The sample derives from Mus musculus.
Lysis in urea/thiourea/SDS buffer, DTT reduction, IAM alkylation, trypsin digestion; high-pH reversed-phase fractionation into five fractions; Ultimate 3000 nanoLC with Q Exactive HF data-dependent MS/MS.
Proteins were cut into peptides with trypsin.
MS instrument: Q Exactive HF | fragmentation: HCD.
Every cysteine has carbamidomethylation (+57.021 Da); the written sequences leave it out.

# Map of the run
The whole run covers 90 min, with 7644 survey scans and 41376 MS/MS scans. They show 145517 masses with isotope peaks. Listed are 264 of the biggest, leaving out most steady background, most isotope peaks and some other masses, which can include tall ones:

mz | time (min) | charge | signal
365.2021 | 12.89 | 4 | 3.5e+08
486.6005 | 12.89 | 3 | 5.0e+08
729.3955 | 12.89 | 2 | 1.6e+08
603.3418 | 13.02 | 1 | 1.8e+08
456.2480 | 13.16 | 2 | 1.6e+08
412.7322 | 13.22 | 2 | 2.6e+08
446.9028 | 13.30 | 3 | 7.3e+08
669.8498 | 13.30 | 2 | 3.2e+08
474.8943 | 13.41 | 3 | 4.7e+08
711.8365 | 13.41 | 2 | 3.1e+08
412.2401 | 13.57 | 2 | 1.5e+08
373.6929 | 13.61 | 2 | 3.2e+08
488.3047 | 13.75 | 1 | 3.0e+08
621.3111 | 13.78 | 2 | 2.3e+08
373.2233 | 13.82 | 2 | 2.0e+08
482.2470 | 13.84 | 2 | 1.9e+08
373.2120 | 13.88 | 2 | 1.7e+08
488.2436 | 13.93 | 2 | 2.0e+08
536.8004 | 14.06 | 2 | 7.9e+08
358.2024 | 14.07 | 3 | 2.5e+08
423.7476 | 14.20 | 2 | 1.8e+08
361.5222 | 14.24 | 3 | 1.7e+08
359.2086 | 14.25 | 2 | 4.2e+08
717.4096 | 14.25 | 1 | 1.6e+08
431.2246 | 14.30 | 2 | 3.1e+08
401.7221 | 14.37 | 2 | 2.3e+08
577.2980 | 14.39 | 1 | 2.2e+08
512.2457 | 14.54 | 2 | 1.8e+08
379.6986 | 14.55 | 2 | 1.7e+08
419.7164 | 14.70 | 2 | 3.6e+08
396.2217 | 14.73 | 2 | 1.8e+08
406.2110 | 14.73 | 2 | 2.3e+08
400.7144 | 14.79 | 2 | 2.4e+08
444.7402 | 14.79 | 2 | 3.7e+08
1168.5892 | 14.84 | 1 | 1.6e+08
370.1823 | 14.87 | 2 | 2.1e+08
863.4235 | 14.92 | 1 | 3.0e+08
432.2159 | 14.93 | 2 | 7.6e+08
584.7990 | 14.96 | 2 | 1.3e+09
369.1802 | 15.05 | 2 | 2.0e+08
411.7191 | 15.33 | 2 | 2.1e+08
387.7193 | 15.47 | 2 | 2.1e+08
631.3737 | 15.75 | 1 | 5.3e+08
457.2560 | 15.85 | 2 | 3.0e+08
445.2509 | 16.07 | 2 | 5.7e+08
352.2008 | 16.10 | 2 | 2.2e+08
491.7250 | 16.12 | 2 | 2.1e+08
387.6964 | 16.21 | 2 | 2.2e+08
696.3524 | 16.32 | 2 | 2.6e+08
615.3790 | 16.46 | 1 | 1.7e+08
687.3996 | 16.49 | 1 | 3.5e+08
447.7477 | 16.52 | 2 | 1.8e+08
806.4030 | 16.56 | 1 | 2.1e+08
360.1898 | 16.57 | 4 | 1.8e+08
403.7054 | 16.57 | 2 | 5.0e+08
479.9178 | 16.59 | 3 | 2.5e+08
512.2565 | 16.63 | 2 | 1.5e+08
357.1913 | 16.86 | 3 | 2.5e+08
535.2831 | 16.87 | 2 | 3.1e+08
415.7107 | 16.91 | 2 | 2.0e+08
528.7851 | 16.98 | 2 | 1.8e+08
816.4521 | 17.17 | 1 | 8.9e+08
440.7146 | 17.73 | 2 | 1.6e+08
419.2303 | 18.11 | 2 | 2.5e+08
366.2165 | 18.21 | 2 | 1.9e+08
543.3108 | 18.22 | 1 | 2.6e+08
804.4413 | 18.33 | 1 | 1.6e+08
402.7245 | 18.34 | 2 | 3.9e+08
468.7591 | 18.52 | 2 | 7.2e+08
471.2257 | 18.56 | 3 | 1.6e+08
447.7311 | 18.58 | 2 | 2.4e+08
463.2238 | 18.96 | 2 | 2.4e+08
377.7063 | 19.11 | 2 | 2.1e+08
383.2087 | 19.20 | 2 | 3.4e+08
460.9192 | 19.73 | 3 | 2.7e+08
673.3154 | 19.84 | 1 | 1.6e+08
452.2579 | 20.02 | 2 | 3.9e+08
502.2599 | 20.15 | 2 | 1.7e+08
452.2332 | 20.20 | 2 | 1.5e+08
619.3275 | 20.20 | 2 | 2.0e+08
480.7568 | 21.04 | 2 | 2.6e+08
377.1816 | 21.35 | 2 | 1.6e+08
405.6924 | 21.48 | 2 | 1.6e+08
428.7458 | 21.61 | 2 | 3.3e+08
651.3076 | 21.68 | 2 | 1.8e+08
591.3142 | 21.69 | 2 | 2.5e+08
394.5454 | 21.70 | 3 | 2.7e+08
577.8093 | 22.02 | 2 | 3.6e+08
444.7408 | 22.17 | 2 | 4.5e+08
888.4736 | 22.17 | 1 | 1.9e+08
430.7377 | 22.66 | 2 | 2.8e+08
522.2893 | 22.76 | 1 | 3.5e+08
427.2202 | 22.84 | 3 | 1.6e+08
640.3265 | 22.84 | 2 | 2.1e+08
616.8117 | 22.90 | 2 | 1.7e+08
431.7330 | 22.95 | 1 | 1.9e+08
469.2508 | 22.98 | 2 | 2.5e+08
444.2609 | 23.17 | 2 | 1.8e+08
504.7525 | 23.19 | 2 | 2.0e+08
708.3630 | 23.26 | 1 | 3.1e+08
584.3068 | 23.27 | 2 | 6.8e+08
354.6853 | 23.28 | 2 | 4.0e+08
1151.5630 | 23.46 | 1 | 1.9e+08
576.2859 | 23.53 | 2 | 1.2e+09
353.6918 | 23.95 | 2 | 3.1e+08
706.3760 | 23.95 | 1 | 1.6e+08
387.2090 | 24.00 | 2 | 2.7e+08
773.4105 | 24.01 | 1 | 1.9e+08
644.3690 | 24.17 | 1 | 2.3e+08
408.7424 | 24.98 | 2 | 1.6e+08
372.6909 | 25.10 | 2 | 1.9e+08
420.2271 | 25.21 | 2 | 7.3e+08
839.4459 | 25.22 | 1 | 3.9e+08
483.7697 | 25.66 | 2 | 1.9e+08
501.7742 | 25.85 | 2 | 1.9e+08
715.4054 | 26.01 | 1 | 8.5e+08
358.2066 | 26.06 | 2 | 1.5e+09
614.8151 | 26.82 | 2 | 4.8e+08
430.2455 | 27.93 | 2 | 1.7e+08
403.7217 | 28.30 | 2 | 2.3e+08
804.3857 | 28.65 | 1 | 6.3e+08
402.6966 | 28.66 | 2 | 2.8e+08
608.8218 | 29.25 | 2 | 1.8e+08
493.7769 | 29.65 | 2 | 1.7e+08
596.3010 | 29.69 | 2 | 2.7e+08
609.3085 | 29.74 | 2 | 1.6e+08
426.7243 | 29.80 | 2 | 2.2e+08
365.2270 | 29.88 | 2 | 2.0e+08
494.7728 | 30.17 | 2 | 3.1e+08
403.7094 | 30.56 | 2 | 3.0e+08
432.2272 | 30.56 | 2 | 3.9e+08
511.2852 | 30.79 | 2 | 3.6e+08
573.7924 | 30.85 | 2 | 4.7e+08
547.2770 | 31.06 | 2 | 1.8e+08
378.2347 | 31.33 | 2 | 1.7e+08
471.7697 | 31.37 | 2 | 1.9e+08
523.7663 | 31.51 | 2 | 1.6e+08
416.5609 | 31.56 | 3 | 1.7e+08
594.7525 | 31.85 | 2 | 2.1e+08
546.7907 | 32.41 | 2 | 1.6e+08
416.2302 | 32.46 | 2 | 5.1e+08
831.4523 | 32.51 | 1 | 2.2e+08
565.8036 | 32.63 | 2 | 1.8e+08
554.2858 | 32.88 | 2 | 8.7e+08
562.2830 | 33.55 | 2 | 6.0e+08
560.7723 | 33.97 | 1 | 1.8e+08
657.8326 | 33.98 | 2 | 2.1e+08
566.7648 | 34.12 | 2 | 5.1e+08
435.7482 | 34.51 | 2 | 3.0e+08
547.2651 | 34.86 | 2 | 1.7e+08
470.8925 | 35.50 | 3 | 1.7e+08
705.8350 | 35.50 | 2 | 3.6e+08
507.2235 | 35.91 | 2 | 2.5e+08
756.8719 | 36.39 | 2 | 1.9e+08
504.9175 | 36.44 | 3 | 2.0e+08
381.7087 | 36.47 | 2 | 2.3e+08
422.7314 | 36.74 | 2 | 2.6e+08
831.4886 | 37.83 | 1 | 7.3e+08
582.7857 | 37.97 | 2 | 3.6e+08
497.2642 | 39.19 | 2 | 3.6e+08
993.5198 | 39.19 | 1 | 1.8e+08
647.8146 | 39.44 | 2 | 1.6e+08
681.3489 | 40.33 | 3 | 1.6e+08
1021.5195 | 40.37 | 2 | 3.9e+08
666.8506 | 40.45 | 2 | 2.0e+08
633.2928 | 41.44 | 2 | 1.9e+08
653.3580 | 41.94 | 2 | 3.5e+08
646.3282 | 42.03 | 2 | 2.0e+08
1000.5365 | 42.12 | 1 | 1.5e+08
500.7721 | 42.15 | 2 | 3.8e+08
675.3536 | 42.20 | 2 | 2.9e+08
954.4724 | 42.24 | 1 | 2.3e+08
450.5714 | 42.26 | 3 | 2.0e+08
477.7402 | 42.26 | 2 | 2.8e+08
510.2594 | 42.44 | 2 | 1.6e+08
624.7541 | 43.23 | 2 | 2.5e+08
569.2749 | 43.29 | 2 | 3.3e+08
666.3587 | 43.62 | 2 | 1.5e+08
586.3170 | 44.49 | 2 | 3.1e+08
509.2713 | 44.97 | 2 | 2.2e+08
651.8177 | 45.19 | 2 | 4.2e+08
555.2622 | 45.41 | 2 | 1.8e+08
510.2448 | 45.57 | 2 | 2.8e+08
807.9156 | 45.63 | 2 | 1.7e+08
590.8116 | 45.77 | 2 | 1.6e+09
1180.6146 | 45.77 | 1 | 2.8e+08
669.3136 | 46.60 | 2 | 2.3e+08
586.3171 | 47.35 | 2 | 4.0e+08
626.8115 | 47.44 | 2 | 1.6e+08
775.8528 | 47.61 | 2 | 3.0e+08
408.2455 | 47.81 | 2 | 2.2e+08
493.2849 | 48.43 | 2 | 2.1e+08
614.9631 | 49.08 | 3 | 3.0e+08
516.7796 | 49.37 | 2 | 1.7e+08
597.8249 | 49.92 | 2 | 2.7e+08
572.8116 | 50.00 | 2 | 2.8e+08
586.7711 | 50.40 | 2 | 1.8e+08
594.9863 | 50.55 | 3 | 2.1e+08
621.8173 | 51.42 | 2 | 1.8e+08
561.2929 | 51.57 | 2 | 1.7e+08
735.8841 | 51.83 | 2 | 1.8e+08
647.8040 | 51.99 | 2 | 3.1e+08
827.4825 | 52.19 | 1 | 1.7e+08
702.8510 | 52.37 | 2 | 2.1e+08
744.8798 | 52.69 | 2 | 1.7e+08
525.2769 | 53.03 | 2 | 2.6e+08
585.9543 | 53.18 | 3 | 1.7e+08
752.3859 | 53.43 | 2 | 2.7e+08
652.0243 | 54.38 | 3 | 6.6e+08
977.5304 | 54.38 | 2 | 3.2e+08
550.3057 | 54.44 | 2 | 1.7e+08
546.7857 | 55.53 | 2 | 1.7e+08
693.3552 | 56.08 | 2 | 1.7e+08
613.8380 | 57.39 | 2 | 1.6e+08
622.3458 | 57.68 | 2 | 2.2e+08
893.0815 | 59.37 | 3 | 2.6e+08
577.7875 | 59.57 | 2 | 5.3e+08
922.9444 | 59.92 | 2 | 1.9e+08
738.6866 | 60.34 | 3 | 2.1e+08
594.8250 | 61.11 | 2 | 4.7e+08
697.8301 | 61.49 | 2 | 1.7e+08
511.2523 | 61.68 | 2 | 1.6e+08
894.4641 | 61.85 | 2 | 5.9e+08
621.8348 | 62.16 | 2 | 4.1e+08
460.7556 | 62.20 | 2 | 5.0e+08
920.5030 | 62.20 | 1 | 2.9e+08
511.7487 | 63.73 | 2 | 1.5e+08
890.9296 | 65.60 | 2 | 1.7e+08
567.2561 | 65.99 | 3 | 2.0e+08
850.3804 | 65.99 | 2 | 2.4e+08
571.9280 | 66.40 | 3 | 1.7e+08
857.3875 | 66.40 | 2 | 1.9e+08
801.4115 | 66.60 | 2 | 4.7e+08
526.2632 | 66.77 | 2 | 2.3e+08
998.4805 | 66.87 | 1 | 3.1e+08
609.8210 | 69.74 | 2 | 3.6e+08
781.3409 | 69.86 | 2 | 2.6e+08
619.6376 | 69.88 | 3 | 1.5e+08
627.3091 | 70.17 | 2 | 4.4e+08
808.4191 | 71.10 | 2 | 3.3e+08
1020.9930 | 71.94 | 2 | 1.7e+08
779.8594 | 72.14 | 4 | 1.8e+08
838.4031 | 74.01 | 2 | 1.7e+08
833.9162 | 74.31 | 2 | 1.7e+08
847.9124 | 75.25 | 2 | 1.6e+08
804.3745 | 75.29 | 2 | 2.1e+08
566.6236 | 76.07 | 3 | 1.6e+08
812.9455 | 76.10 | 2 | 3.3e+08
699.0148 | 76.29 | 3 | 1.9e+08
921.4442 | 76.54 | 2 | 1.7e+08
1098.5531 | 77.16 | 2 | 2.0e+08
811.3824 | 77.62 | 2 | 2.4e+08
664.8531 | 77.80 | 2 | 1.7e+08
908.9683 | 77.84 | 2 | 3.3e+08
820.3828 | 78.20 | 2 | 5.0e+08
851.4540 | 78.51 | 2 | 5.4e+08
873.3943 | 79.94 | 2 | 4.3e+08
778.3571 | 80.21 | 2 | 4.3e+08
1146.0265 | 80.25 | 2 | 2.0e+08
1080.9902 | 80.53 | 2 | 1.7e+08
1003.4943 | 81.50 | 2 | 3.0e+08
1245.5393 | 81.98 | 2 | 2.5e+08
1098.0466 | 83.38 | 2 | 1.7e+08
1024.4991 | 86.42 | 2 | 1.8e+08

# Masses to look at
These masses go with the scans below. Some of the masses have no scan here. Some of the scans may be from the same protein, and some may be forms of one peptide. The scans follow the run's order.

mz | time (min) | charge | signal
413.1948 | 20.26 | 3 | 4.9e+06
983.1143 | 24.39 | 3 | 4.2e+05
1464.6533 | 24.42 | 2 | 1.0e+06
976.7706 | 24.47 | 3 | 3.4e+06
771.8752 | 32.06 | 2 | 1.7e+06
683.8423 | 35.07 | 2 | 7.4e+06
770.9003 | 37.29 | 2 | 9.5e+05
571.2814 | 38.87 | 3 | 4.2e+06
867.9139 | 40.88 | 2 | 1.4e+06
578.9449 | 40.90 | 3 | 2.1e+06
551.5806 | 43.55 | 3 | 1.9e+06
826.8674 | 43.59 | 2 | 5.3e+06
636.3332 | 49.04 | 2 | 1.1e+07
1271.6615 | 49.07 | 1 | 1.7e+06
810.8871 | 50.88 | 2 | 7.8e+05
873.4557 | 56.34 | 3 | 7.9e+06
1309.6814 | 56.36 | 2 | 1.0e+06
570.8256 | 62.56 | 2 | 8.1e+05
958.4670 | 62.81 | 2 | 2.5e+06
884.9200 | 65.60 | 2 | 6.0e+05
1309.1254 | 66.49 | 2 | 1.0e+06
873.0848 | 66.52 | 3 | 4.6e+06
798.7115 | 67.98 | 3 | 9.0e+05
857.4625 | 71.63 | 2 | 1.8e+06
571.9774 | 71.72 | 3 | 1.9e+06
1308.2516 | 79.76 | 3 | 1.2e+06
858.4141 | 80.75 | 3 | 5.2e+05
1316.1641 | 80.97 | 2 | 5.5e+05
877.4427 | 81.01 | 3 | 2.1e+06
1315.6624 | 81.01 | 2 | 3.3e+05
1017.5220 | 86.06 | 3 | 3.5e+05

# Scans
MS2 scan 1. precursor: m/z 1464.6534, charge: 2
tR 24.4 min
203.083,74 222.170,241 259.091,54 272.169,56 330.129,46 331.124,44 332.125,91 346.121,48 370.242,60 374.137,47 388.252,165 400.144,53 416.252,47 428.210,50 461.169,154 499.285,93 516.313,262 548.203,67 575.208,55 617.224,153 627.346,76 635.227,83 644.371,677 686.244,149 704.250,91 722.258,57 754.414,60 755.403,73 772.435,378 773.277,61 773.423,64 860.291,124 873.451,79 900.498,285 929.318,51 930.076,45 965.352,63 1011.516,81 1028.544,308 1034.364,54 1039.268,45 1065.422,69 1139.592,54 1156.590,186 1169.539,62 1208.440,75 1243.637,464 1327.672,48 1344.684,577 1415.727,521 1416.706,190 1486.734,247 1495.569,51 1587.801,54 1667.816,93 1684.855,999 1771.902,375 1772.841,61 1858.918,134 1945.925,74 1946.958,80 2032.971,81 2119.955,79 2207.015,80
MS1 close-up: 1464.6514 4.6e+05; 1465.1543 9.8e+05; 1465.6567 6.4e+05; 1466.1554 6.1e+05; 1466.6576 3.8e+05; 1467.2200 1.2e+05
Explained peaks: 203.083 b2, 259.091 internal EE, 330.129 internal AEE, 332.125 b3, 346.121 internal EES, 370.242 y3-18, 388.252 y3, 461.169 b4, 499.285 y4-17, 516.313 y4, 548.203 b5, 617.224 b6-18, 627.346 y5-17, 635.227 b6, 644.371 y5, 704.250 b7-18, 722.258 b7, 755.403 y6-17, 772.435 y6, 900.498 y7, 965.352 b10-18, 1011.516 y8-17, 1028.544 y8, 1139.592 y9-17, 1156.590 y9, 1243.637 y10, 1327.672 y11-17, 1344.684 y11, 1415.727 y12, 1486.734 y13, 1495.569 b16-18, 1587.801 y14, 1667.816 y15-17, 1684.855 y15, 1771.902 y16, 1858.918 y17, 1945.925 y18, 2032.971 y19, 2207.015 y21
Best candidate: MAEESSSSSSSSSPTAATSQQQQQQQLK [almost certain]
Source protein: Cullin-4B (Cul4b, A2A432)

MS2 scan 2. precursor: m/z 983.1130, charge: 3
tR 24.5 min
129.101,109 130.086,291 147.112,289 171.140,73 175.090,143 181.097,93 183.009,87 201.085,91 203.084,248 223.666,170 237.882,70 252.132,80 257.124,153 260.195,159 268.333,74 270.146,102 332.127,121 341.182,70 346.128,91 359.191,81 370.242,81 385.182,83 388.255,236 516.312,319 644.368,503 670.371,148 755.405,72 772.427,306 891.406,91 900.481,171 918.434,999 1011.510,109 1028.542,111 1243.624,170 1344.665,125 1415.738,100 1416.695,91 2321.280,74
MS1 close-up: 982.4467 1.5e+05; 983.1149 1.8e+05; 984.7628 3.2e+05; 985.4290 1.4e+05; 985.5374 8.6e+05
Explained peaks: 129.101 y1-18, 130.086 y1-17, 147.112 y1, 175.090 a2, 201.085 internal AE, 203.084 b2, 257.124 internal QQ, 260.195 y2, 332.127 b3, 370.242 y3-18, 385.182 internal QQQ, 388.255 y3, 516.312 y4, 644.368 y5, 755.405 y6-17, 772.427 y6, 900.481 y7, 1011.510 y8-17, 1028.542 y8, 1243.624 y10, 1344.665 y11
Best candidate: MAEESSSSSSSSSP(+15.99)TAATSQQQQQQQLK via the M+3 peak [highly likely]
Source protein: Cullin-4B (Cul4b, A2A432)

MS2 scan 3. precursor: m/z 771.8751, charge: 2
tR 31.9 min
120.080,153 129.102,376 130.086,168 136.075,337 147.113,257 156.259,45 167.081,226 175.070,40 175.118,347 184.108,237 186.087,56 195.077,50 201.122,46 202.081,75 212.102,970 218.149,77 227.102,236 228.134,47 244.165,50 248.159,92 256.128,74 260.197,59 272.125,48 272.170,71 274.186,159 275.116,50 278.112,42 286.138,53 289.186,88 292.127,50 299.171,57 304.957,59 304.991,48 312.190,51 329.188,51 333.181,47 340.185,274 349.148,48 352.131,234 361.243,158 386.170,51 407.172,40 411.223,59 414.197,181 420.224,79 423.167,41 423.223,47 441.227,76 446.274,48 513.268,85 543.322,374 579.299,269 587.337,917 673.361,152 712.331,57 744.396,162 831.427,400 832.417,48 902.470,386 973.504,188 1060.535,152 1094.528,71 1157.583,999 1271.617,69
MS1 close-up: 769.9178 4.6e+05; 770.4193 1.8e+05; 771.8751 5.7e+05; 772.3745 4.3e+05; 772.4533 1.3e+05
Explained peaks: 175.070 b2, 175.118 y1, 256.128 internal PSA, 272.125 b3, 274.186 y2, 386.170 b4, 414.197 internal PSAAS, 513.268 y4-18, 579.299 y12^2+, 673.361 y6, 712.331 b8, 744.396 y7, 831.427 y8, 902.470 y9, 973.504 y10, 1060.535 y11, 1157.583 y12, 1271.617 y13
Best candidate: SSPNPSAASAAAQEVR [almost certain]
Source protein: Cullin-4B (Cul4b, A2A432)

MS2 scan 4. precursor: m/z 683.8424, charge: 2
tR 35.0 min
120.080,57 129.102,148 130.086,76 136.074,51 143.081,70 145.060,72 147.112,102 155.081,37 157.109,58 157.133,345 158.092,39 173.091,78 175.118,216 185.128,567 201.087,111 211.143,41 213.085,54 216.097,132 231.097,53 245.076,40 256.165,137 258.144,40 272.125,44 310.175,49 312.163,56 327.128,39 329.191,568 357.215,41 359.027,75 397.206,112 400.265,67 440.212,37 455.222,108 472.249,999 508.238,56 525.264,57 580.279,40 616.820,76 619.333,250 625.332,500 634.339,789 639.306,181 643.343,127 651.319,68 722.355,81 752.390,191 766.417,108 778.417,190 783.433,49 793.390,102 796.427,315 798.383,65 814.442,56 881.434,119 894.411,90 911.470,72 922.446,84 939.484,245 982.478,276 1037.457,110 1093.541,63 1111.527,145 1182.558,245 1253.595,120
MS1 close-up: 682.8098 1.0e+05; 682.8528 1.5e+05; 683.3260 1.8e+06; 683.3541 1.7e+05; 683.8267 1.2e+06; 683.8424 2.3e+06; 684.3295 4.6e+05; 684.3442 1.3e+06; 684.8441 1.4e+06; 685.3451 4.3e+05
Explained peaks: 129.102 y1-18, 130.086 y1-17, 136.074 imm(Y), 147.112 y1, 157.133 a2, 185.128 b2, 256.165 b3, 272.125 internal AAE, 310.175 y2, 397.206 y3, 508.238 y4-17, 525.264 y4, 639.306 y5, 752.390 y6, 881.434 y7, 982.478 y8, 1111.527 y9, 1182.558 y10, 1253.595 y11
Best candidate: IAAETELNQSYK [almost certain]
Source protein: Importin-8 (Ipo8, Q7TMY7)

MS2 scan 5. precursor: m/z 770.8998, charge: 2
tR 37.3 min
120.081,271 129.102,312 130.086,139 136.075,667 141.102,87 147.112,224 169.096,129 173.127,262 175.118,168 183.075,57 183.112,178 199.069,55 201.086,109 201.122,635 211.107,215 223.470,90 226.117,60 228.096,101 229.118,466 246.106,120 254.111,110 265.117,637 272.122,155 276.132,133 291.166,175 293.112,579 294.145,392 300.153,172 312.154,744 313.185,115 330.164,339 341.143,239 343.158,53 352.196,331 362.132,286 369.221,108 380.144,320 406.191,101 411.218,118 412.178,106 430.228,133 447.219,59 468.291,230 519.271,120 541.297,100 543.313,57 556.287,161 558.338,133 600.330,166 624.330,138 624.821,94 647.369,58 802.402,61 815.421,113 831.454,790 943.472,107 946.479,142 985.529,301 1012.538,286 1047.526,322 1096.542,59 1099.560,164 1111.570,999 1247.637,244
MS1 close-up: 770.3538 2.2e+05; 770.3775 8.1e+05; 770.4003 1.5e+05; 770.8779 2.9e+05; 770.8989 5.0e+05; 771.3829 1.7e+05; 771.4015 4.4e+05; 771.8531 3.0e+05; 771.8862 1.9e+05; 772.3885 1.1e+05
Explained peaks: 129.102 y1-18, 130.086 y1-17, 147.112 y1, 201.122 a2, 211.107 b2-18, 229.118 b2, 300.153 b3, 802.402 y8, 1012.538 y10, 1099.560 y11
Best candidate: VEAAASPIAEAAANQK [highly likely]
Source protein: Coiled-coil domain-containing protein 8 homolog (Ccdc8, D3YZV8)
Another precursor seems to contribute: YESLTDPSKLDSGK (2+), giving 291.166 y3, 293.112 b2, 380.144 b3, 406.191 y4, 647.369 y6, 831.454 y8, 946.479 y9, 1047.526 y10, 1247.637 y12

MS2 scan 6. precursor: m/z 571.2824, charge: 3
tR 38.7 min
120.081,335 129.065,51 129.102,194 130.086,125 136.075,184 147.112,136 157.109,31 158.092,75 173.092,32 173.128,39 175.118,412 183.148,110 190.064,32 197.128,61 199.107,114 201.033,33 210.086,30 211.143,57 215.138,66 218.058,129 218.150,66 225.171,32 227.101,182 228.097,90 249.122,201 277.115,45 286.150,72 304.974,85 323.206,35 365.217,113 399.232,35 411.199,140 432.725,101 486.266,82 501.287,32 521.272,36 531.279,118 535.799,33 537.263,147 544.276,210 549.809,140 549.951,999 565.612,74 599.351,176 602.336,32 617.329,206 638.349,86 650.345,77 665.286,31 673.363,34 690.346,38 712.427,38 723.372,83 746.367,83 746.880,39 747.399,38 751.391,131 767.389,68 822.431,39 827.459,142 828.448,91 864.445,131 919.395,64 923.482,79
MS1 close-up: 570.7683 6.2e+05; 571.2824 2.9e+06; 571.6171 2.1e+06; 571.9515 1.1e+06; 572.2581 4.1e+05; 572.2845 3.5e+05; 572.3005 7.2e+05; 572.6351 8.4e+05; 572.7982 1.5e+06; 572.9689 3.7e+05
Explained peaks: 136.075 imm(Y), 157.109 y1-18, 158.092 y1-17, 175.118 y1, 286.150 y2-18, 399.232 b3, 486.266 b4, 549.951 parent-64^3+, 565.612 parent-17^3+, 599.351 b5, 665.286 y5-64, 712.427 b6, 827.459 b7
Best candidate: RIESLIDRDYM(+15.99)ER [almost certain]
Source protein: Cullin-4B (Cul4b, A2A432) (or a close relative)

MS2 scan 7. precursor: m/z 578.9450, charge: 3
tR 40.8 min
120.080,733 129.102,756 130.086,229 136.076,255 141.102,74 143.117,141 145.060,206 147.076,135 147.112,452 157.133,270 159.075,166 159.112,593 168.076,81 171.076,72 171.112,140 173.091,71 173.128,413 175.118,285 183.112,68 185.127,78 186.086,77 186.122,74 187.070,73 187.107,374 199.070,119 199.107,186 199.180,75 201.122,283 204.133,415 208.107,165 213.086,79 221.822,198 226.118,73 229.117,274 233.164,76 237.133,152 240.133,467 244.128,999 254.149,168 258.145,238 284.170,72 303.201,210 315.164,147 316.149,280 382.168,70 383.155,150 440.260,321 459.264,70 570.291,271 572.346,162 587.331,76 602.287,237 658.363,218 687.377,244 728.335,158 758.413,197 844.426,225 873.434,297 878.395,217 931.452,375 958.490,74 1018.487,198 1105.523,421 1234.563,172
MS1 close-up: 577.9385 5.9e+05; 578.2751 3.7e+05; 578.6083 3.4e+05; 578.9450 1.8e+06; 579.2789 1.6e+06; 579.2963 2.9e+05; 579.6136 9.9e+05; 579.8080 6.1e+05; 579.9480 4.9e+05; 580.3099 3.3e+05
Explained peaks: 120.080 imm(F), 129.102 y1-18, 130.086 y1-17, 145.060 b2, 147.112 y1, 186.122 y2-18, 187.107 y2-17, 204.133 y2, 226.118 b3-18, 240.133 internal VAS-18, 244.128 b3, 258.145 internal VAS, 303.201 y3, 315.164 b4, 316.149 internal SVE, 440.260 y4, 587.331 y5, 658.363 y6, 844.426 y8, 931.452 y9, 1018.487 y10, 1105.523 y11, 1234.563 y12
Best candidate: SGVASVESSSGEAFHVGK [almost certain]
Source protein: Alpha-2-HS-glycoprotein (AHSG, P12763, Bos taurus), a common contaminant

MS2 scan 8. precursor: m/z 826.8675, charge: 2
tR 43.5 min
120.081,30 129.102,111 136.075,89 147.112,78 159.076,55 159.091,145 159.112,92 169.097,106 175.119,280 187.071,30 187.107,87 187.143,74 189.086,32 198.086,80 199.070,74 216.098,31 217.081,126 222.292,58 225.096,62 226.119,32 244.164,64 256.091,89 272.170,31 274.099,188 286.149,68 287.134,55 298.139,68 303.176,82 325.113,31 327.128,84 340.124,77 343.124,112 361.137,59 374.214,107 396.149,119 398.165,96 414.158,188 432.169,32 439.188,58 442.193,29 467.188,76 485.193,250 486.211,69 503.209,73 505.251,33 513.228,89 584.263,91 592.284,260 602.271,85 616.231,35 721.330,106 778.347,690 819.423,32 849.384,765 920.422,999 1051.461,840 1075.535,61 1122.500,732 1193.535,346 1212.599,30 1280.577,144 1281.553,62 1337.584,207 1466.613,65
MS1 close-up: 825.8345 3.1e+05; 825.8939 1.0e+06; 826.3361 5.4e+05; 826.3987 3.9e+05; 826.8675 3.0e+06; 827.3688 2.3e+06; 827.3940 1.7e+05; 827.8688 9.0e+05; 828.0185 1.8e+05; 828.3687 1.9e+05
Explained peaks: 159.076 internal SA, 159.112 a2, 169.097 b2-18, 175.119 y1, 187.071 internal EG, 187.107 b2, 189.086 internal SE-28, 198.086 internal GSA-18, 199.070 internal SE-18, 216.098 internal GSA, 217.081 internal SE, 286.149 y2-17, 287.134 internal GSAA, 298.139 b3-18, 303.176 y2, 361.137 internal SEGS, 374.214 y3, 442.193 b5-18, 505.251 y4, 513.228 b6-18, 584.263 b7-18, 592.284 y5, 602.271 b7, 721.330 y6, 778.347 y7, 849.384 y8, 920.422 y9, 1051.461 y10, 1122.500 y11, 1193.535 y12, 1280.577 y13, 1337.584 y14, 1466.613 y15
Best candidate: VSEGSAAMAAGESMAQR [almost certain]
Source protein: Oligoribonuclease, mitochondrial (Rexo2, Q9D8S4)

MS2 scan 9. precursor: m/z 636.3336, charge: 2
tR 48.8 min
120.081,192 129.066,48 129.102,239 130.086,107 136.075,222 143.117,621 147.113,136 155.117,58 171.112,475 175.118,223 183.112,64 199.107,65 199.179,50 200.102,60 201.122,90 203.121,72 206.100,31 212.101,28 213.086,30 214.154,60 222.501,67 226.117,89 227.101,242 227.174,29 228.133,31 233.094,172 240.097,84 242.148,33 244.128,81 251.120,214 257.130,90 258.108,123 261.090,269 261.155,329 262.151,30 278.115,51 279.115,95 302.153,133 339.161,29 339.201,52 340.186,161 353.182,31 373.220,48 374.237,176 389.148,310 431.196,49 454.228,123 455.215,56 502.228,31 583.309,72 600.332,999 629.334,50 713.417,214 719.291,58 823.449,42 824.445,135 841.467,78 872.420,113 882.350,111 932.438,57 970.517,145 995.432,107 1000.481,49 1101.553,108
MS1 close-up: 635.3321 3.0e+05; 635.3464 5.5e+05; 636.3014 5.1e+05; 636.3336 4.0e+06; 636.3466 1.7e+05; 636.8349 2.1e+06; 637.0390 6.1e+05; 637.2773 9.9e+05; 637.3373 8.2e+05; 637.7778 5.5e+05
Explained peaks: 129.102 y1-18, 130.086 y1-17, 143.117 a2, 147.113 y1, 171.112 b2, 199.107 internal PE-28, 214.154 internal QI-28, 227.101 internal PE, 228.133 internal IN, 233.094 internal ME-28, 240.097 internal EQ-18, 242.148 internal QI, 244.128 y2-17, 258.108 internal EQ, 261.090 internal ME, 261.155 y2, 302.153 b3, 339.201 internal QIP, 340.186 internal IPE, 374.237 y3, 389.148 internal MEQ, 431.196 b4, 454.228 internal PEIN, 502.228 internal MEQI, 583.309 y5-17, 600.332 y5, 713.417 y6, 824.445 y7-17, 841.467 y7, 970.517 y8, 1101.553 y9
Best candidate: AVMEQIPEINK [almost certain]
Source protein: Exportin-5 (Xpo5, Q924C1)
Another precursor seems to contribute: EVYMGNVIQGGEGQAPTR (3+), giving 175.118 y1, 373.220 y3, 629.334 y6, 872.420 y9, 1000.481 y10

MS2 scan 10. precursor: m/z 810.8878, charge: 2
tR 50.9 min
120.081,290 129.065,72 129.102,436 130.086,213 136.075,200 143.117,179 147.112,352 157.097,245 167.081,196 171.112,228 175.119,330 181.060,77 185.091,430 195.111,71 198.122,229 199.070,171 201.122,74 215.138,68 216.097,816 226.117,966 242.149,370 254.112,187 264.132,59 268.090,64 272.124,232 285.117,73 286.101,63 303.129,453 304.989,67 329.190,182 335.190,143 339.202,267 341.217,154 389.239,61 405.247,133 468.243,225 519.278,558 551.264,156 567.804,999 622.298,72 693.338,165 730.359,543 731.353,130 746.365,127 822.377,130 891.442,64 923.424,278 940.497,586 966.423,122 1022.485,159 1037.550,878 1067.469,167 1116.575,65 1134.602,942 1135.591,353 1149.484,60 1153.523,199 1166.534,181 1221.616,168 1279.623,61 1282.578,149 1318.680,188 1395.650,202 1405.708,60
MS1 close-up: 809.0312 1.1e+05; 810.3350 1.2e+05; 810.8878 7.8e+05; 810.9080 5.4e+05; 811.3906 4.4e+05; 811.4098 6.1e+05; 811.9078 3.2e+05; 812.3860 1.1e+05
Explained peaks: 129.102 y1-18, 130.086 y1-17, 147.112 y1, 198.122 a2, 226.117 b2, 254.112 internal EAA-18, 272.124 internal EAA, 335.190 y3, 339.202 b3, 468.243 b4, 551.264 y5, 622.298 y6, 693.338 y7, 822.377 y8, 923.424 y9, 1022.485 y10, 1153.523 y11, 1282.578 y12, 1395.650 y13
Best candidate: PQLEMVTEAATDTSK [almost certain]
Source protein: Lon protease homolog, mitochondrial (Lonp1, Q8CGK3)

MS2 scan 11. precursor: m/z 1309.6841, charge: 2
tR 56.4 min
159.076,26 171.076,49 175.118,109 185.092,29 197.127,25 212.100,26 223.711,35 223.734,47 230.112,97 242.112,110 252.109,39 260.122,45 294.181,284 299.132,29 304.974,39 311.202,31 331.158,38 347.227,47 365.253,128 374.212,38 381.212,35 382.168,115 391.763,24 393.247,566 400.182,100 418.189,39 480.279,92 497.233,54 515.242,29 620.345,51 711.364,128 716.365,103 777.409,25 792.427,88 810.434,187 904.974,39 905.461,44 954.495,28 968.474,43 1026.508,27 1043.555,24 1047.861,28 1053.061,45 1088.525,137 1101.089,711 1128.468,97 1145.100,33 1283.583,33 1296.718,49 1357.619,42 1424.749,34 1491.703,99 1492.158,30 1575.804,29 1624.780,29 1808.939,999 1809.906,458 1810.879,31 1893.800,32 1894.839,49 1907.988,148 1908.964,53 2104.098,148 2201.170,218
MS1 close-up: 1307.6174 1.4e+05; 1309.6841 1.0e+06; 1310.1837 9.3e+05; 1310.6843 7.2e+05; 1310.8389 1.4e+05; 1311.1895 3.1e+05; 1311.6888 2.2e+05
Explained peaks: 159.076 internal SA, 171.076 b2-18, 185.092 internal SP, 197.127 internal PV, 230.112 internal SAA, 242.112 b3-18, 260.122 b3, 294.181 internal PPV, 331.158 b4, 347.227 y3, 381.212 internal SPPV, 393.247 internal PPVV, 400.182 b5-18, 418.189 b5, 480.279 internal PVVPS, 497.233 b6-18, 515.242 b6, 711.364 b8, 777.409 y13^2+, 792.427 b9-18, 810.434 b9, 904.974 y16^2+, 954.495 y17^2+, 1043.555 y9, 1101.089 y20^2+, 1296.718 y11, 1424.749 y12, 1575.804 b16, 1808.939 y16, 1907.988 y17, 2104.098 y19, 2201.170 y20
Best candidate: TSAASPPVVPSAEQPRPIVEEELSK [highly likely]
Source protein: Protein phosphatase inhibitor 2 (Ppp1r2, Q9DCL8)

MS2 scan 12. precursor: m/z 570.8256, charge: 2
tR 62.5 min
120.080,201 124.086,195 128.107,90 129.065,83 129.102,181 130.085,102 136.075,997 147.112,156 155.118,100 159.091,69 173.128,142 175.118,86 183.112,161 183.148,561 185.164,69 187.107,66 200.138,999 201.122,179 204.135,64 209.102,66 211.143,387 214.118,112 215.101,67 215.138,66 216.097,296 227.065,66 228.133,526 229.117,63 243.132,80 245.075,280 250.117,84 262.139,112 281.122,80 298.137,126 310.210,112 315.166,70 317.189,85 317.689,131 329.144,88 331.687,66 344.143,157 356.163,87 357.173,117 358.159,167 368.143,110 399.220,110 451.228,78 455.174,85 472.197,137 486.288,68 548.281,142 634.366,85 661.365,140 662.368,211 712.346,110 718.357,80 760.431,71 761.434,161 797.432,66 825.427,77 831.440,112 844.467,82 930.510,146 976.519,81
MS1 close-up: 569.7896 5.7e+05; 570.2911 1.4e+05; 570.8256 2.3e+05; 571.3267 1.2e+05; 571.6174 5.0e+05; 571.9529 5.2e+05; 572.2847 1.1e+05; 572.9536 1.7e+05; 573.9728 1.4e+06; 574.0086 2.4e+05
Explained peaks: 129.102 y1-18, 130.085 y1-17, 147.112 y1, 183.148 a2, 211.143 b2, 262.139 y2, 310.210 b3, 718.357 y6, 831.440 y7, 930.510 y8
Best candidate: PLVLIDEVDK [more likely than not]
Source protein: Lon protease homolog, mitochondrial (Lonp1, Q8CGK3), if the peptide is right

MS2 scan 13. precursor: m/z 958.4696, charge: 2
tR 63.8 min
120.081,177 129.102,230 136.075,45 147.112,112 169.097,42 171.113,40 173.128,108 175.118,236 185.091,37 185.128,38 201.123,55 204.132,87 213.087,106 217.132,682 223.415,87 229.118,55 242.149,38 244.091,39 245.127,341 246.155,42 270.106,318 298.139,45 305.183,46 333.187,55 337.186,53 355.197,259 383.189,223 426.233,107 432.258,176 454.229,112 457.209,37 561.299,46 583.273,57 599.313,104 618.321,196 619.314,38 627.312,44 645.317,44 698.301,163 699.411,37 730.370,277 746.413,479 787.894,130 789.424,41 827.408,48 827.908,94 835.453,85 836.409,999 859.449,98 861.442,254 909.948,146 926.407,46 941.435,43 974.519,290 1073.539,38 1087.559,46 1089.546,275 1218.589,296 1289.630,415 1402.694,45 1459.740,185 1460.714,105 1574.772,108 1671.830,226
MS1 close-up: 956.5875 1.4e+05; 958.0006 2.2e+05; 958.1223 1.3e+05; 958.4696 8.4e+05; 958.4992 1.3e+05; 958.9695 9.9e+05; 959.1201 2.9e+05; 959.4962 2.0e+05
Explained peaks: 120.081 imm(F), 171.113 internal GL, 175.118 y1, 185.091 internal PD-28, 185.128 internal LA, 201.123 internal DI-28, 213.087 internal PD, 217.132 a2, 229.118 internal DI, 242.149 internal GLA, 245.127 b2, 246.155 y2, 270.106 internal PDG, 333.187 y3, 383.189 internal PDGL, 432.258 y4, 454.229 internal PDGLA, 457.209 b4, 561.299 y5, 583.273 internal PDGLAE, 599.313 a6, 618.321 y6, 627.312 b6, 645.317 y12^2+, 730.370 y14^2+, 746.413 y7, 787.894 y15^2+, 827.908 y16-17^2+, 836.409 y16^2+, 861.442 y8, 909.948 y17^2+, 974.519 y9, 1089.546 y10, 1218.589 y11, 1289.630 y12, 1402.694 y13, 1459.740 y14, 1574.772 y15, 1671.830 y16
Best candidate: PFPDGLAEDIDKGEVSAR [almost certain]
Source protein: Elongation factor 2 (Eef2, P58252)

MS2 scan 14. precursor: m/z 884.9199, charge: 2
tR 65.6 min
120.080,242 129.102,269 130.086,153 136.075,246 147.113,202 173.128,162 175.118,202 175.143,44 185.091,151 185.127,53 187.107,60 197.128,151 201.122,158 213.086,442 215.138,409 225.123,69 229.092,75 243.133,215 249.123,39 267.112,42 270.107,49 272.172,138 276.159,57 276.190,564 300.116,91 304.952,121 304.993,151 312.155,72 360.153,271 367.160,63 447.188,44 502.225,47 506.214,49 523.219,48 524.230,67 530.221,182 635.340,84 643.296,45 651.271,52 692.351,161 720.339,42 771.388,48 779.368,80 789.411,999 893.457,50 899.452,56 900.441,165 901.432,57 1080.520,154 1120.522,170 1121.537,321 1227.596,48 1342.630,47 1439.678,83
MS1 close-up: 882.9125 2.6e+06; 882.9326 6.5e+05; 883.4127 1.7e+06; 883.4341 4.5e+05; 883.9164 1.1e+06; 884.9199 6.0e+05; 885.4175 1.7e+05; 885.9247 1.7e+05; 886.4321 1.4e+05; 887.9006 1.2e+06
Explained peaks: 120.080 imm(F), 129.102 y1-18, 130.086 y1-17, 136.075 imm(Y), 147.113 y1, 173.128 internal LS-28, 185.091 internal SP, 201.122 internal LS, 213.086 internal PD, 215.138 a2, 225.123 b2-18, 243.133 b2, 270.107 internal GPD, 300.116 internal SPD, 312.155 b3-18, 360.153 internal PDF, 367.160 internal PGPD, 447.188 internal SPDF, 523.219 internal PDFY, 524.230 b5-18, 530.221 internal PGPDY, 635.340 y5, 651.271 internal PDFYQ, 692.351 y6, 720.339 y12^2+, 789.411 y7, 899.452 y8-18, 900.441 y8-17, 1080.520 y9, 1227.596 y10, 1342.630 y11, 1439.678 y12
Best candidate: ELSPDFYQPGPDYIK [almost certain]
Source protein: Junctophilin-1 (Jph1, Q9ET80)

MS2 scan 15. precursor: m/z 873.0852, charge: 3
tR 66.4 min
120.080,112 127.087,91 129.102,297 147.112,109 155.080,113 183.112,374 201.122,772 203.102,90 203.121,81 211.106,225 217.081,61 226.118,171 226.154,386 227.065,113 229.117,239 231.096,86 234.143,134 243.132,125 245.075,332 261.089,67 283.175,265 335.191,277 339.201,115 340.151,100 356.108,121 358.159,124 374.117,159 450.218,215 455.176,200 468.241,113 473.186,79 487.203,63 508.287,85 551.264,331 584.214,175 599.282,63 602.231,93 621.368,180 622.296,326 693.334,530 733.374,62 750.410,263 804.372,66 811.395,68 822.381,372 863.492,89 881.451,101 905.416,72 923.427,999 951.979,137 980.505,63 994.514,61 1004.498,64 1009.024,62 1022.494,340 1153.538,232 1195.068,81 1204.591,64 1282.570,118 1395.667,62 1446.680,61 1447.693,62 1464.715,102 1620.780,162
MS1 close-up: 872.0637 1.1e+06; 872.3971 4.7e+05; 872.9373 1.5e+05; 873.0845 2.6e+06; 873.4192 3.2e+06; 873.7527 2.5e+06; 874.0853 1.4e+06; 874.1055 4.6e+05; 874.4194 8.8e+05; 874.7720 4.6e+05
Against scan 10, the neutral mass is about 996.47 Da heavier. Shared peaks include scan 10's y6, y7, y8, y9, y10, y11, y12 and y13. Shifted by that mass: scan 10's b4 to 1464.715 (b13 here).
Explained peaks: 127.087 internal GP-28, 129.102 y1-18, 147.112 y1, 155.080 internal GP, 201.122 a2, 203.102 internal TE-28, 211.106 b2-18, 217.081 internal TD, 226.118 internal PQ, 226.154 internal PK, 227.065 internal ED-18, 229.117 b2, 231.096 internal TE, 234.143 y2, 243.132 internal EL, 245.075 internal ED, 261.089 internal EM, 283.175 internal GPK, 335.191 y3, 339.201 internal PQL, 340.151 b3-18, 356.108 internal EDE-18, 358.159 b3, 374.117 internal EDE, 450.218 y4, 455.176 b4-18, 468.241 internal PQLE, 473.186 b4, 487.203 internal EDEL, 551.264 y5, 584.214 b5-18, 599.282 internal PQLEM, 602.231 b5, 622.296 y6, 693.334 y7, 804.372 y8-18, 822.381 y8, 905.416 y9-18, 923.427 y9, 951.979 y18^2+, 1022.494 y10, 1153.538 y11, 1195.068 y22^2+, 1282.570 y12, 1395.667 y13, 1447.693 b13-17, 1464.715 b13, 1620.780 y15
Best candidate: EVEDELGPKPQLEMVTEAATDTSK [almost certain]
Source protein: Lon protease homolog, mitochondrial (Lonp1, Q8CGK3)

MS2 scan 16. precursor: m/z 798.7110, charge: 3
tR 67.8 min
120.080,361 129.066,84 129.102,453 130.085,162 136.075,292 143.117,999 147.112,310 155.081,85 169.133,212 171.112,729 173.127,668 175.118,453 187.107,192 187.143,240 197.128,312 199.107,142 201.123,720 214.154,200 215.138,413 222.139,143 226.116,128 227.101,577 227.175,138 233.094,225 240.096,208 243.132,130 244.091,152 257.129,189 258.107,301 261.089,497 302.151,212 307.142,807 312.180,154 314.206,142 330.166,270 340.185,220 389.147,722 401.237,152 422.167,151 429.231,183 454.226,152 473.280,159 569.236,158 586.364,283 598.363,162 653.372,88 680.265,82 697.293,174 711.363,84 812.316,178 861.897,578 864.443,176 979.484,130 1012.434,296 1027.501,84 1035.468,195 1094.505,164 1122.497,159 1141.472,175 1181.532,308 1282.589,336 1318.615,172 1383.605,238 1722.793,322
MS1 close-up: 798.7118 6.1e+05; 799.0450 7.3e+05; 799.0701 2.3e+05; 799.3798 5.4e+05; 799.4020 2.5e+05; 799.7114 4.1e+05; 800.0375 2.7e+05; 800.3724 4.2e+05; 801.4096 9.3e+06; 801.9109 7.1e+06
Against scan 9, this peptide measures about 1122.46 Da heavier. Recurring here: that scan's b2, b3 and y1. Shifted by that mass: scan 9's y2 to 1383.605 (y11 here), y5 to 1722.793 (y14 here).
Explained peaks: 120.080 imm(F), 129.102 y1-18, 130.085 y1-17, 143.117 a2, 147.112 y1, 171.112 b2, 302.151 b3, 307.142 y2, 330.166 internal ESL, 340.185 internal IPE, 389.147 internal MEQ, 422.167 y3, 454.226 internal PEIN, 569.236 y4, 680.265 y5-17, 697.293 y5, 711.363 internal PEINKE, 812.316 y6, 861.897 y14^2+, 1012.434 y8, 1141.472 y9, 1383.605 y11, 1722.793 y14
Best candidate: AVMEQIPEINKESLDQFDCK [almost certain]
Source protein: Exportin-5 (Xpo5, Q924C1)

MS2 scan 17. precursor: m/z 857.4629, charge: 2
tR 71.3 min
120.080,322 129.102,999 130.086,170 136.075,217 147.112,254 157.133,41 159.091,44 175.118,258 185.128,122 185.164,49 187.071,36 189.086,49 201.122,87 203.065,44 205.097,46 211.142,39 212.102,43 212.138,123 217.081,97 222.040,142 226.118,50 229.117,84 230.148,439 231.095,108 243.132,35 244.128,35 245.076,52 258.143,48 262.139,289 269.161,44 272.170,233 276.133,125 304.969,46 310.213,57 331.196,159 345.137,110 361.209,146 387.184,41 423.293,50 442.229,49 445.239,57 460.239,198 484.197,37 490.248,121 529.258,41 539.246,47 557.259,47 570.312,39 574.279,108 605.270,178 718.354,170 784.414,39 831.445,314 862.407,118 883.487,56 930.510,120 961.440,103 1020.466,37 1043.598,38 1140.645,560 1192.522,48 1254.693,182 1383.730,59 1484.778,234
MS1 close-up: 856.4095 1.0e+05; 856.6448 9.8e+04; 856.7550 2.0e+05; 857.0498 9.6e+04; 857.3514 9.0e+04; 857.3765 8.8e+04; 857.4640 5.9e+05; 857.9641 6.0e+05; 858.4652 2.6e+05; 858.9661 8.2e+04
Explained peaks: 129.102 y1-18, 130.086 y1-17, 147.112 y1, 201.122 internal ID-28, 211.142 internal PL, 212.102 internal NP, 212.138 b2-18, 217.081 internal DE-28, 229.117 internal ID, 230.148 b2, 231.095 internal TE, 244.128 y2-18, 245.076 internal DE, 262.139 y2, 310.213 internal PLV, 331.196 b3, 345.137 internal TEN, 361.209 y3, 423.293 internal PLVL, 442.229 b4-18, 460.239 b4, 490.248 y4, 557.259 b5-17, 574.279 b5, 605.270 y5, 718.354 y6, 784.414 b7, 831.445 y7, 883.487 b8, 930.510 y8, 1043.598 y9, 1140.645 y10, 1254.693 y11, 1383.730 y12, 1484.778 y13
Best candidate: TKTENPLVLIDEVDK [almost certain]
Source protein: Lon protease homolog, mitochondrial (Lonp1, Q8CGK3)

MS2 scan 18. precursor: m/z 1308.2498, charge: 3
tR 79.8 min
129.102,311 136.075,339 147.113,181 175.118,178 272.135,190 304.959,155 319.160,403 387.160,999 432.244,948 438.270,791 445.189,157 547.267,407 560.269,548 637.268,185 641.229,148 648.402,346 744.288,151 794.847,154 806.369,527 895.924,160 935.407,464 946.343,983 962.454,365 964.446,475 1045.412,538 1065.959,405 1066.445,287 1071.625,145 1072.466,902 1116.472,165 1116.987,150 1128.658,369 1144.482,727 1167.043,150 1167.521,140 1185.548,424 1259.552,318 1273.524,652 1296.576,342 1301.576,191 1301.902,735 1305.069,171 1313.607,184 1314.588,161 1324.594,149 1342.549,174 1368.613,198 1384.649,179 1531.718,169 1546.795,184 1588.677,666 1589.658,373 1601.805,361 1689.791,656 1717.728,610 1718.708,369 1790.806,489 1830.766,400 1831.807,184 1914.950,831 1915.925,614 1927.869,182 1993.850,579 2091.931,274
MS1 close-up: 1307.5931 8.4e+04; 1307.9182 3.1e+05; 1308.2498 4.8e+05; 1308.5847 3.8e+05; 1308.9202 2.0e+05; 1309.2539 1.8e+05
Explained peaks: 129.102 y1-18, 136.075 imm(Y), 147.113 y1, 272.135 b2, 319.160 y3, 387.160 b3, 432.244 y4, 445.189 internal ESLD, 547.267 y5, 637.268 b11^2+, 744.288 b6, 794.847 b14^2+, 806.369 y7, 895.924 y16^2+, 935.407 y8, 946.343 b8, 964.446 y17^2+, 1045.412 b9, 1065.959 b18^2+, 1072.466 y9, 1116.472 b19^2+, 1144.482 b10, 1167.043 y20^2+, 1185.548 y10, 1273.524 b11, 1296.576 y11-17, 1301.576 parent-18^3+, 1301.902 parent-17^3+, 1313.607 y11, 1324.594 y23^2+, 1342.549 b12-18, 1368.613 b24^2+, 1384.649 y12, 1531.718 y13, 1588.677 b14, 1689.791 y15, 1717.728 b15, 1790.806 y16, 1830.766 b16, 1927.869 y17, 1993.850 b17
Best candidate: RDDNNESDVVESLDEIYHTGTFAQIHEMQDLGDK via the M+2 peak [almost certain]
Source protein: Lon protease homolog, mitochondrial (Lonp1, Q8CGK3)

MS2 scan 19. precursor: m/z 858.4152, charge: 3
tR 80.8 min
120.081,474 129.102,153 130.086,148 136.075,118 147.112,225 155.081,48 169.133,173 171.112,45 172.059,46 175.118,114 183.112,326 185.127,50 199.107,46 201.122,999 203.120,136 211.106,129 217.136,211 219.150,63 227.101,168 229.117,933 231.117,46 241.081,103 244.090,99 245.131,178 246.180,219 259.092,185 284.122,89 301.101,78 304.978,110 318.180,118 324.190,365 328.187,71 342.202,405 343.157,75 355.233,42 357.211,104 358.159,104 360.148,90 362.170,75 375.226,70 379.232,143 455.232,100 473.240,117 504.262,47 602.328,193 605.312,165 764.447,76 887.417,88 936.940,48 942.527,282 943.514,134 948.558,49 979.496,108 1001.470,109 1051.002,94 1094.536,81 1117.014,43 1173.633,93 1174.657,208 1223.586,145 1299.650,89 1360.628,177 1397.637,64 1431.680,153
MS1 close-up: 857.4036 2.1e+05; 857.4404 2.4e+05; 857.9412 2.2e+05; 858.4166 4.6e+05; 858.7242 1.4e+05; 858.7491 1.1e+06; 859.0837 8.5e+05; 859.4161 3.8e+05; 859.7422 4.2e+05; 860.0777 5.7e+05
Explained peaks: 120.081 imm(F), 129.102 y1-18, 130.086 y1-17, 147.112 y1, 171.112 internal VA, 201.122 a2, 203.120 internal MV-28, 211.106 b2-18, 217.136 internal LM-28, 229.117 b2, 231.117 internal MV, 241.081 internal EE-18, 244.090 internal EN, 245.131 internal LM, 246.180 y2, 259.092 internal EE, 324.190 b3-18, 328.187 internal VEV, 342.202 b3, 343.157 internal VEN, 357.211 y3-18, 358.159 internal EVE, 375.226 y3, 455.232 b4-18, 473.240 b4, 504.262 y4, 605.312 y5, 887.417 y15^2+, 936.940 y16^2+, 979.496 y8, 1001.470 y17^2+, 1051.002 y18^2+, 1094.536 y9, 1223.586 y10, 1360.628 y11, 1431.680 y12
Best candidate: EVLMVEVENVAHEDFQVTEEVK [almost certain]
Source protein: Lon protease homolog, mitochondrial (Lonp1, Q8CGK3)

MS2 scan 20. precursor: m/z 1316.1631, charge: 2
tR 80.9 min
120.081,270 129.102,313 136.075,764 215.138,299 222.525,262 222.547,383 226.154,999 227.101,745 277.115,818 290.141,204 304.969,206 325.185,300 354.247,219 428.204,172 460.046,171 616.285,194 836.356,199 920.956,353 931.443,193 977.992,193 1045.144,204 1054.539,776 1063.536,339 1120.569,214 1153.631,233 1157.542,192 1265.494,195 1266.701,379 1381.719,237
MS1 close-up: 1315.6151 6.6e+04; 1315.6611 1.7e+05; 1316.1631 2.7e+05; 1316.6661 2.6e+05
Explained peaks: 120.081 imm(F), 215.138 internal TI, 226.154 b2, 227.101 y2-18, 277.115 internal FE, 354.247 b3, 920.956 b17^2+, 1054.539 b9, 1063.536 b20^2+, 1153.631 b10, 1266.701 b11, 1381.719 b12
Best candidate: KPKPMLETEVLDSEEGGLATIFEP via the M+1 peak [highly likely]
Source protein: Exportin-5 (Xpo5, Q924C1)

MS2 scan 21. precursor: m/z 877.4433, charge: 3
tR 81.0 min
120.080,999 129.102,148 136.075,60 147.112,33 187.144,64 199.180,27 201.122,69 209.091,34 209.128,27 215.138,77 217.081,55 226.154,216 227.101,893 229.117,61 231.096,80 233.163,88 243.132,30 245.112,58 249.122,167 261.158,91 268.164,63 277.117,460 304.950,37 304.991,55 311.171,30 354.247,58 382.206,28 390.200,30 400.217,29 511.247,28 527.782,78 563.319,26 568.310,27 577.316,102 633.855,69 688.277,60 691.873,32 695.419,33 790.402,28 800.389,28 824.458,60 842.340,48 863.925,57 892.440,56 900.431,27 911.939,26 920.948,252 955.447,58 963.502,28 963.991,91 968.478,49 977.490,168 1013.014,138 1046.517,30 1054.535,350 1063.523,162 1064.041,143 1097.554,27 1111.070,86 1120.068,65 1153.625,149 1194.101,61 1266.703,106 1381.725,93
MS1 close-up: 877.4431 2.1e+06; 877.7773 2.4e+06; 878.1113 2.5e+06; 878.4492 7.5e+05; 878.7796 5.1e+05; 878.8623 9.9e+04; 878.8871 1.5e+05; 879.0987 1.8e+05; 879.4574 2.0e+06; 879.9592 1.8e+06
Explained peaks: 120.080 imm(F), 187.144 internal TI-28, 201.122 internal EV-28, 209.128 b2-17, 215.138 internal TI, 217.081 internal SE, 226.154 b2, 227.101 y2-18, 229.117 internal EV, 231.096 internal ET, 233.163 internal IF-28, 243.132 internal LE, 245.112 y2, 249.122 internal FE-28, 261.158 internal IF, 277.117 internal FE, 354.247 b3, 390.200 internal IFE, 527.782 b9^2+, 568.310 b10-18^2+, 577.316 b10^2+, 633.855 b11^2+, 695.419 b6, 790.402 b14-18^2+, 824.458 b7, 863.925 b15^2+, 892.440 b16^2+, 911.939 b17-18^2+, 920.948 b17^2+, 968.478 b18-18^2+, 977.490 b18^2+, 1013.014 b19^2+, 1054.535 b20-18^2+, 1063.523 b20^2+, 1111.070 b21-18^2+, 1120.068 b21^2+, 1153.625 b10, 1194.101 y22-18^2+, 1266.703 b11, 1381.725 b12
Best candidate: KPKPMLETEVLDSEEGGLATIFEP [almost certain]
Source protein: Exportin-5 (Xpo5, Q924C1)

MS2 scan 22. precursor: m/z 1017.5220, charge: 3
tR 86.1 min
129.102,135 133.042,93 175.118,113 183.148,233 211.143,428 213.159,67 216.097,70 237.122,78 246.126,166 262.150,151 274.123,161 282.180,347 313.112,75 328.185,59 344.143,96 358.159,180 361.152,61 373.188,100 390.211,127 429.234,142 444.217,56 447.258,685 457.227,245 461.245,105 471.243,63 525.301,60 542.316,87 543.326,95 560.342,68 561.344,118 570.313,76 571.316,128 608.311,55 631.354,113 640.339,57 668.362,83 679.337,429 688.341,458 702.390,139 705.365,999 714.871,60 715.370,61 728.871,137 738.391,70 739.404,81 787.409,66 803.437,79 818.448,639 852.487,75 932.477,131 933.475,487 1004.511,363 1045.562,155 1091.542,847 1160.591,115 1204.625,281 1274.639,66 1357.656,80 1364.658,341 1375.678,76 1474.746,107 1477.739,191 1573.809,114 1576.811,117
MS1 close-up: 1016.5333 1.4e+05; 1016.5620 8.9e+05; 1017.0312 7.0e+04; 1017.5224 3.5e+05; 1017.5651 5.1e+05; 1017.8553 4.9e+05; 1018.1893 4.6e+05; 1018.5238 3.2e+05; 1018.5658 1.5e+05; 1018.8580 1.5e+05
Explained peaks: 129.102 y1-18, 444.217 b4, 679.337 b12^2+, 728.871 b13^2+, 787.409 b7, 932.477 y9, 933.475 y9 isotope, 1357.656 b12, 1474.746 y14-17
Best candidate: LSQDKQSLAEEQVTAFVNKPSM(+15.99)SKAPAK via the M+2 peak [about even]
Source protein: Junctophilin-1 (Jph1, Q9ET80), if the peptide is right

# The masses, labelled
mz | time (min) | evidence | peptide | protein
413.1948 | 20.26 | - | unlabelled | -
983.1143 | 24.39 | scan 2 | MAEESSSSSSSSSP(+15.99)TAATSQQQQQQQLK via the M+3 peak | Cul4b
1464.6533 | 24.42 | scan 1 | MAEESSSSSSSSSPTAATSQQQQQQQLK | Cul4b
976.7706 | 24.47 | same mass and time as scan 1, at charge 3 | MAEESSSSSSSSSPTAATSQQQQQQQLK | Cul4b
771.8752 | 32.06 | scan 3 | SSPNPSAASAAAQEVR | Cul4b
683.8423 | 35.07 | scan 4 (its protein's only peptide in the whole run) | IAAETELNQSYK | Ipo8 (rests on one peptide)
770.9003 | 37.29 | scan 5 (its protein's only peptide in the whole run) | VEAAASPIAEAAANQK | Ccdc8 (rests on one peptide)
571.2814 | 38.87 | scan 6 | RIESLIDRDYM(+15.99)ER | Cul4b (or a close relative)
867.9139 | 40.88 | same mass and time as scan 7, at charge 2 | SGVASVESSSGEAFHVGK | AHSG of Bos taurus, a contaminant
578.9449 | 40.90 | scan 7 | SGVASVESSSGEAFHVGK | AHSG of Bos taurus, a contaminant
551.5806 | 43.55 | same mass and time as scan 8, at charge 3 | VSEGSAAMAAGESMAQR | Rexo2
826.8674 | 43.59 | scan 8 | VSEGSAAMAAGESMAQR | Rexo2
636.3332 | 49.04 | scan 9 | AVMEQIPEINK | Xpo5
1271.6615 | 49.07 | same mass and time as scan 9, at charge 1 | AVMEQIPEINK | Xpo5
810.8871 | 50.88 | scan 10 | PQLEMVTEAATDTSK | Lonp1
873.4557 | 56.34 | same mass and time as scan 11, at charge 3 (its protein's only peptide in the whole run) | TSAASPPVVPSAEQPRPIVEEELSK | Ppp1r2 (rests on one peptide)
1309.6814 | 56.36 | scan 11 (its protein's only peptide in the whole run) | TSAASPPVVPSAEQPRPIVEEELSK | Ppp1r2 (rests on one peptide)
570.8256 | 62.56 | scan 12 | PLVLIDEVDK (uncertain) | Lonp1, if the peptide is right
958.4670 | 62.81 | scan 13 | PFPDGLAEDIDKGEVSAR | Eef2
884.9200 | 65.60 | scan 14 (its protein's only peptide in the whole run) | ELSPDFYQPGPDYIK | Jph1 (rests on one peptide)
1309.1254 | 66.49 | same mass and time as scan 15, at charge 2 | EVEDELGPKPQLEMVTEAATDTSK | Lonp1
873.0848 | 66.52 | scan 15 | EVEDELGPKPQLEMVTEAATDTSK | Lonp1
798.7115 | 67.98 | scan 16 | AVMEQIPEINKESLDQFDCK | Xpo5
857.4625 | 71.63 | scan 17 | TKTENPLVLIDEVDK | Lonp1
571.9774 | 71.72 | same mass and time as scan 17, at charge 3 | TKTENPLVLIDEVDK | Lonp1
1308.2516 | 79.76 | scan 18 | RDDNNESDVVESLDEIYHTGTFAQIHEMQDLGDK via the M+2 peak | Lonp1
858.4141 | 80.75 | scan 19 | EVLMVEVENVAHEDFQVTEEVK | Lonp1
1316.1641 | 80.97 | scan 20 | KPKPMLETEVLDSEEGGLATIFEP via the M+1 peak | Xpo5
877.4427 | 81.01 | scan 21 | KPKPMLETEVLDSEEGGLATIFEP | Xpo5
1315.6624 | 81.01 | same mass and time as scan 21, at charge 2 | KPKPMLETEVLDSEEGGLATIFEP | Xpo5
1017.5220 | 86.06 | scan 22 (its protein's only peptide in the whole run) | LSQDKQSLAEEQVTAFVNKPSM(+15.99)SKAPAK via the M+2 peak (only a guess) | Jph1, if the peptide is right (rests on one peptide)

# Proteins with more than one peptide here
- Scans 1, 2, 3 and 6: 3 peptides of Cullin-4B (Cul4b, A2A432). These scans cover residues 81-96, 188-215 and 946-958 of its 970 residues. 1 of the peptides could also come from a close relative.
- Scans 9, 16, 20 and 21: 3 peptides of Exportin-5 (Xpo5, Q924C1). These scans cover residues 1113-1132 and 1181-1204 of its 1204 residues.
- Scans 10, 15, 17, 18 and 19: 5 peptides of Lon protease homolog, mitochondrial (Lonp1, Q8CGK3). These scans cover residues 158-191, 234-279 and 569-583 of its 949 residues. Scan 12 may belong here too.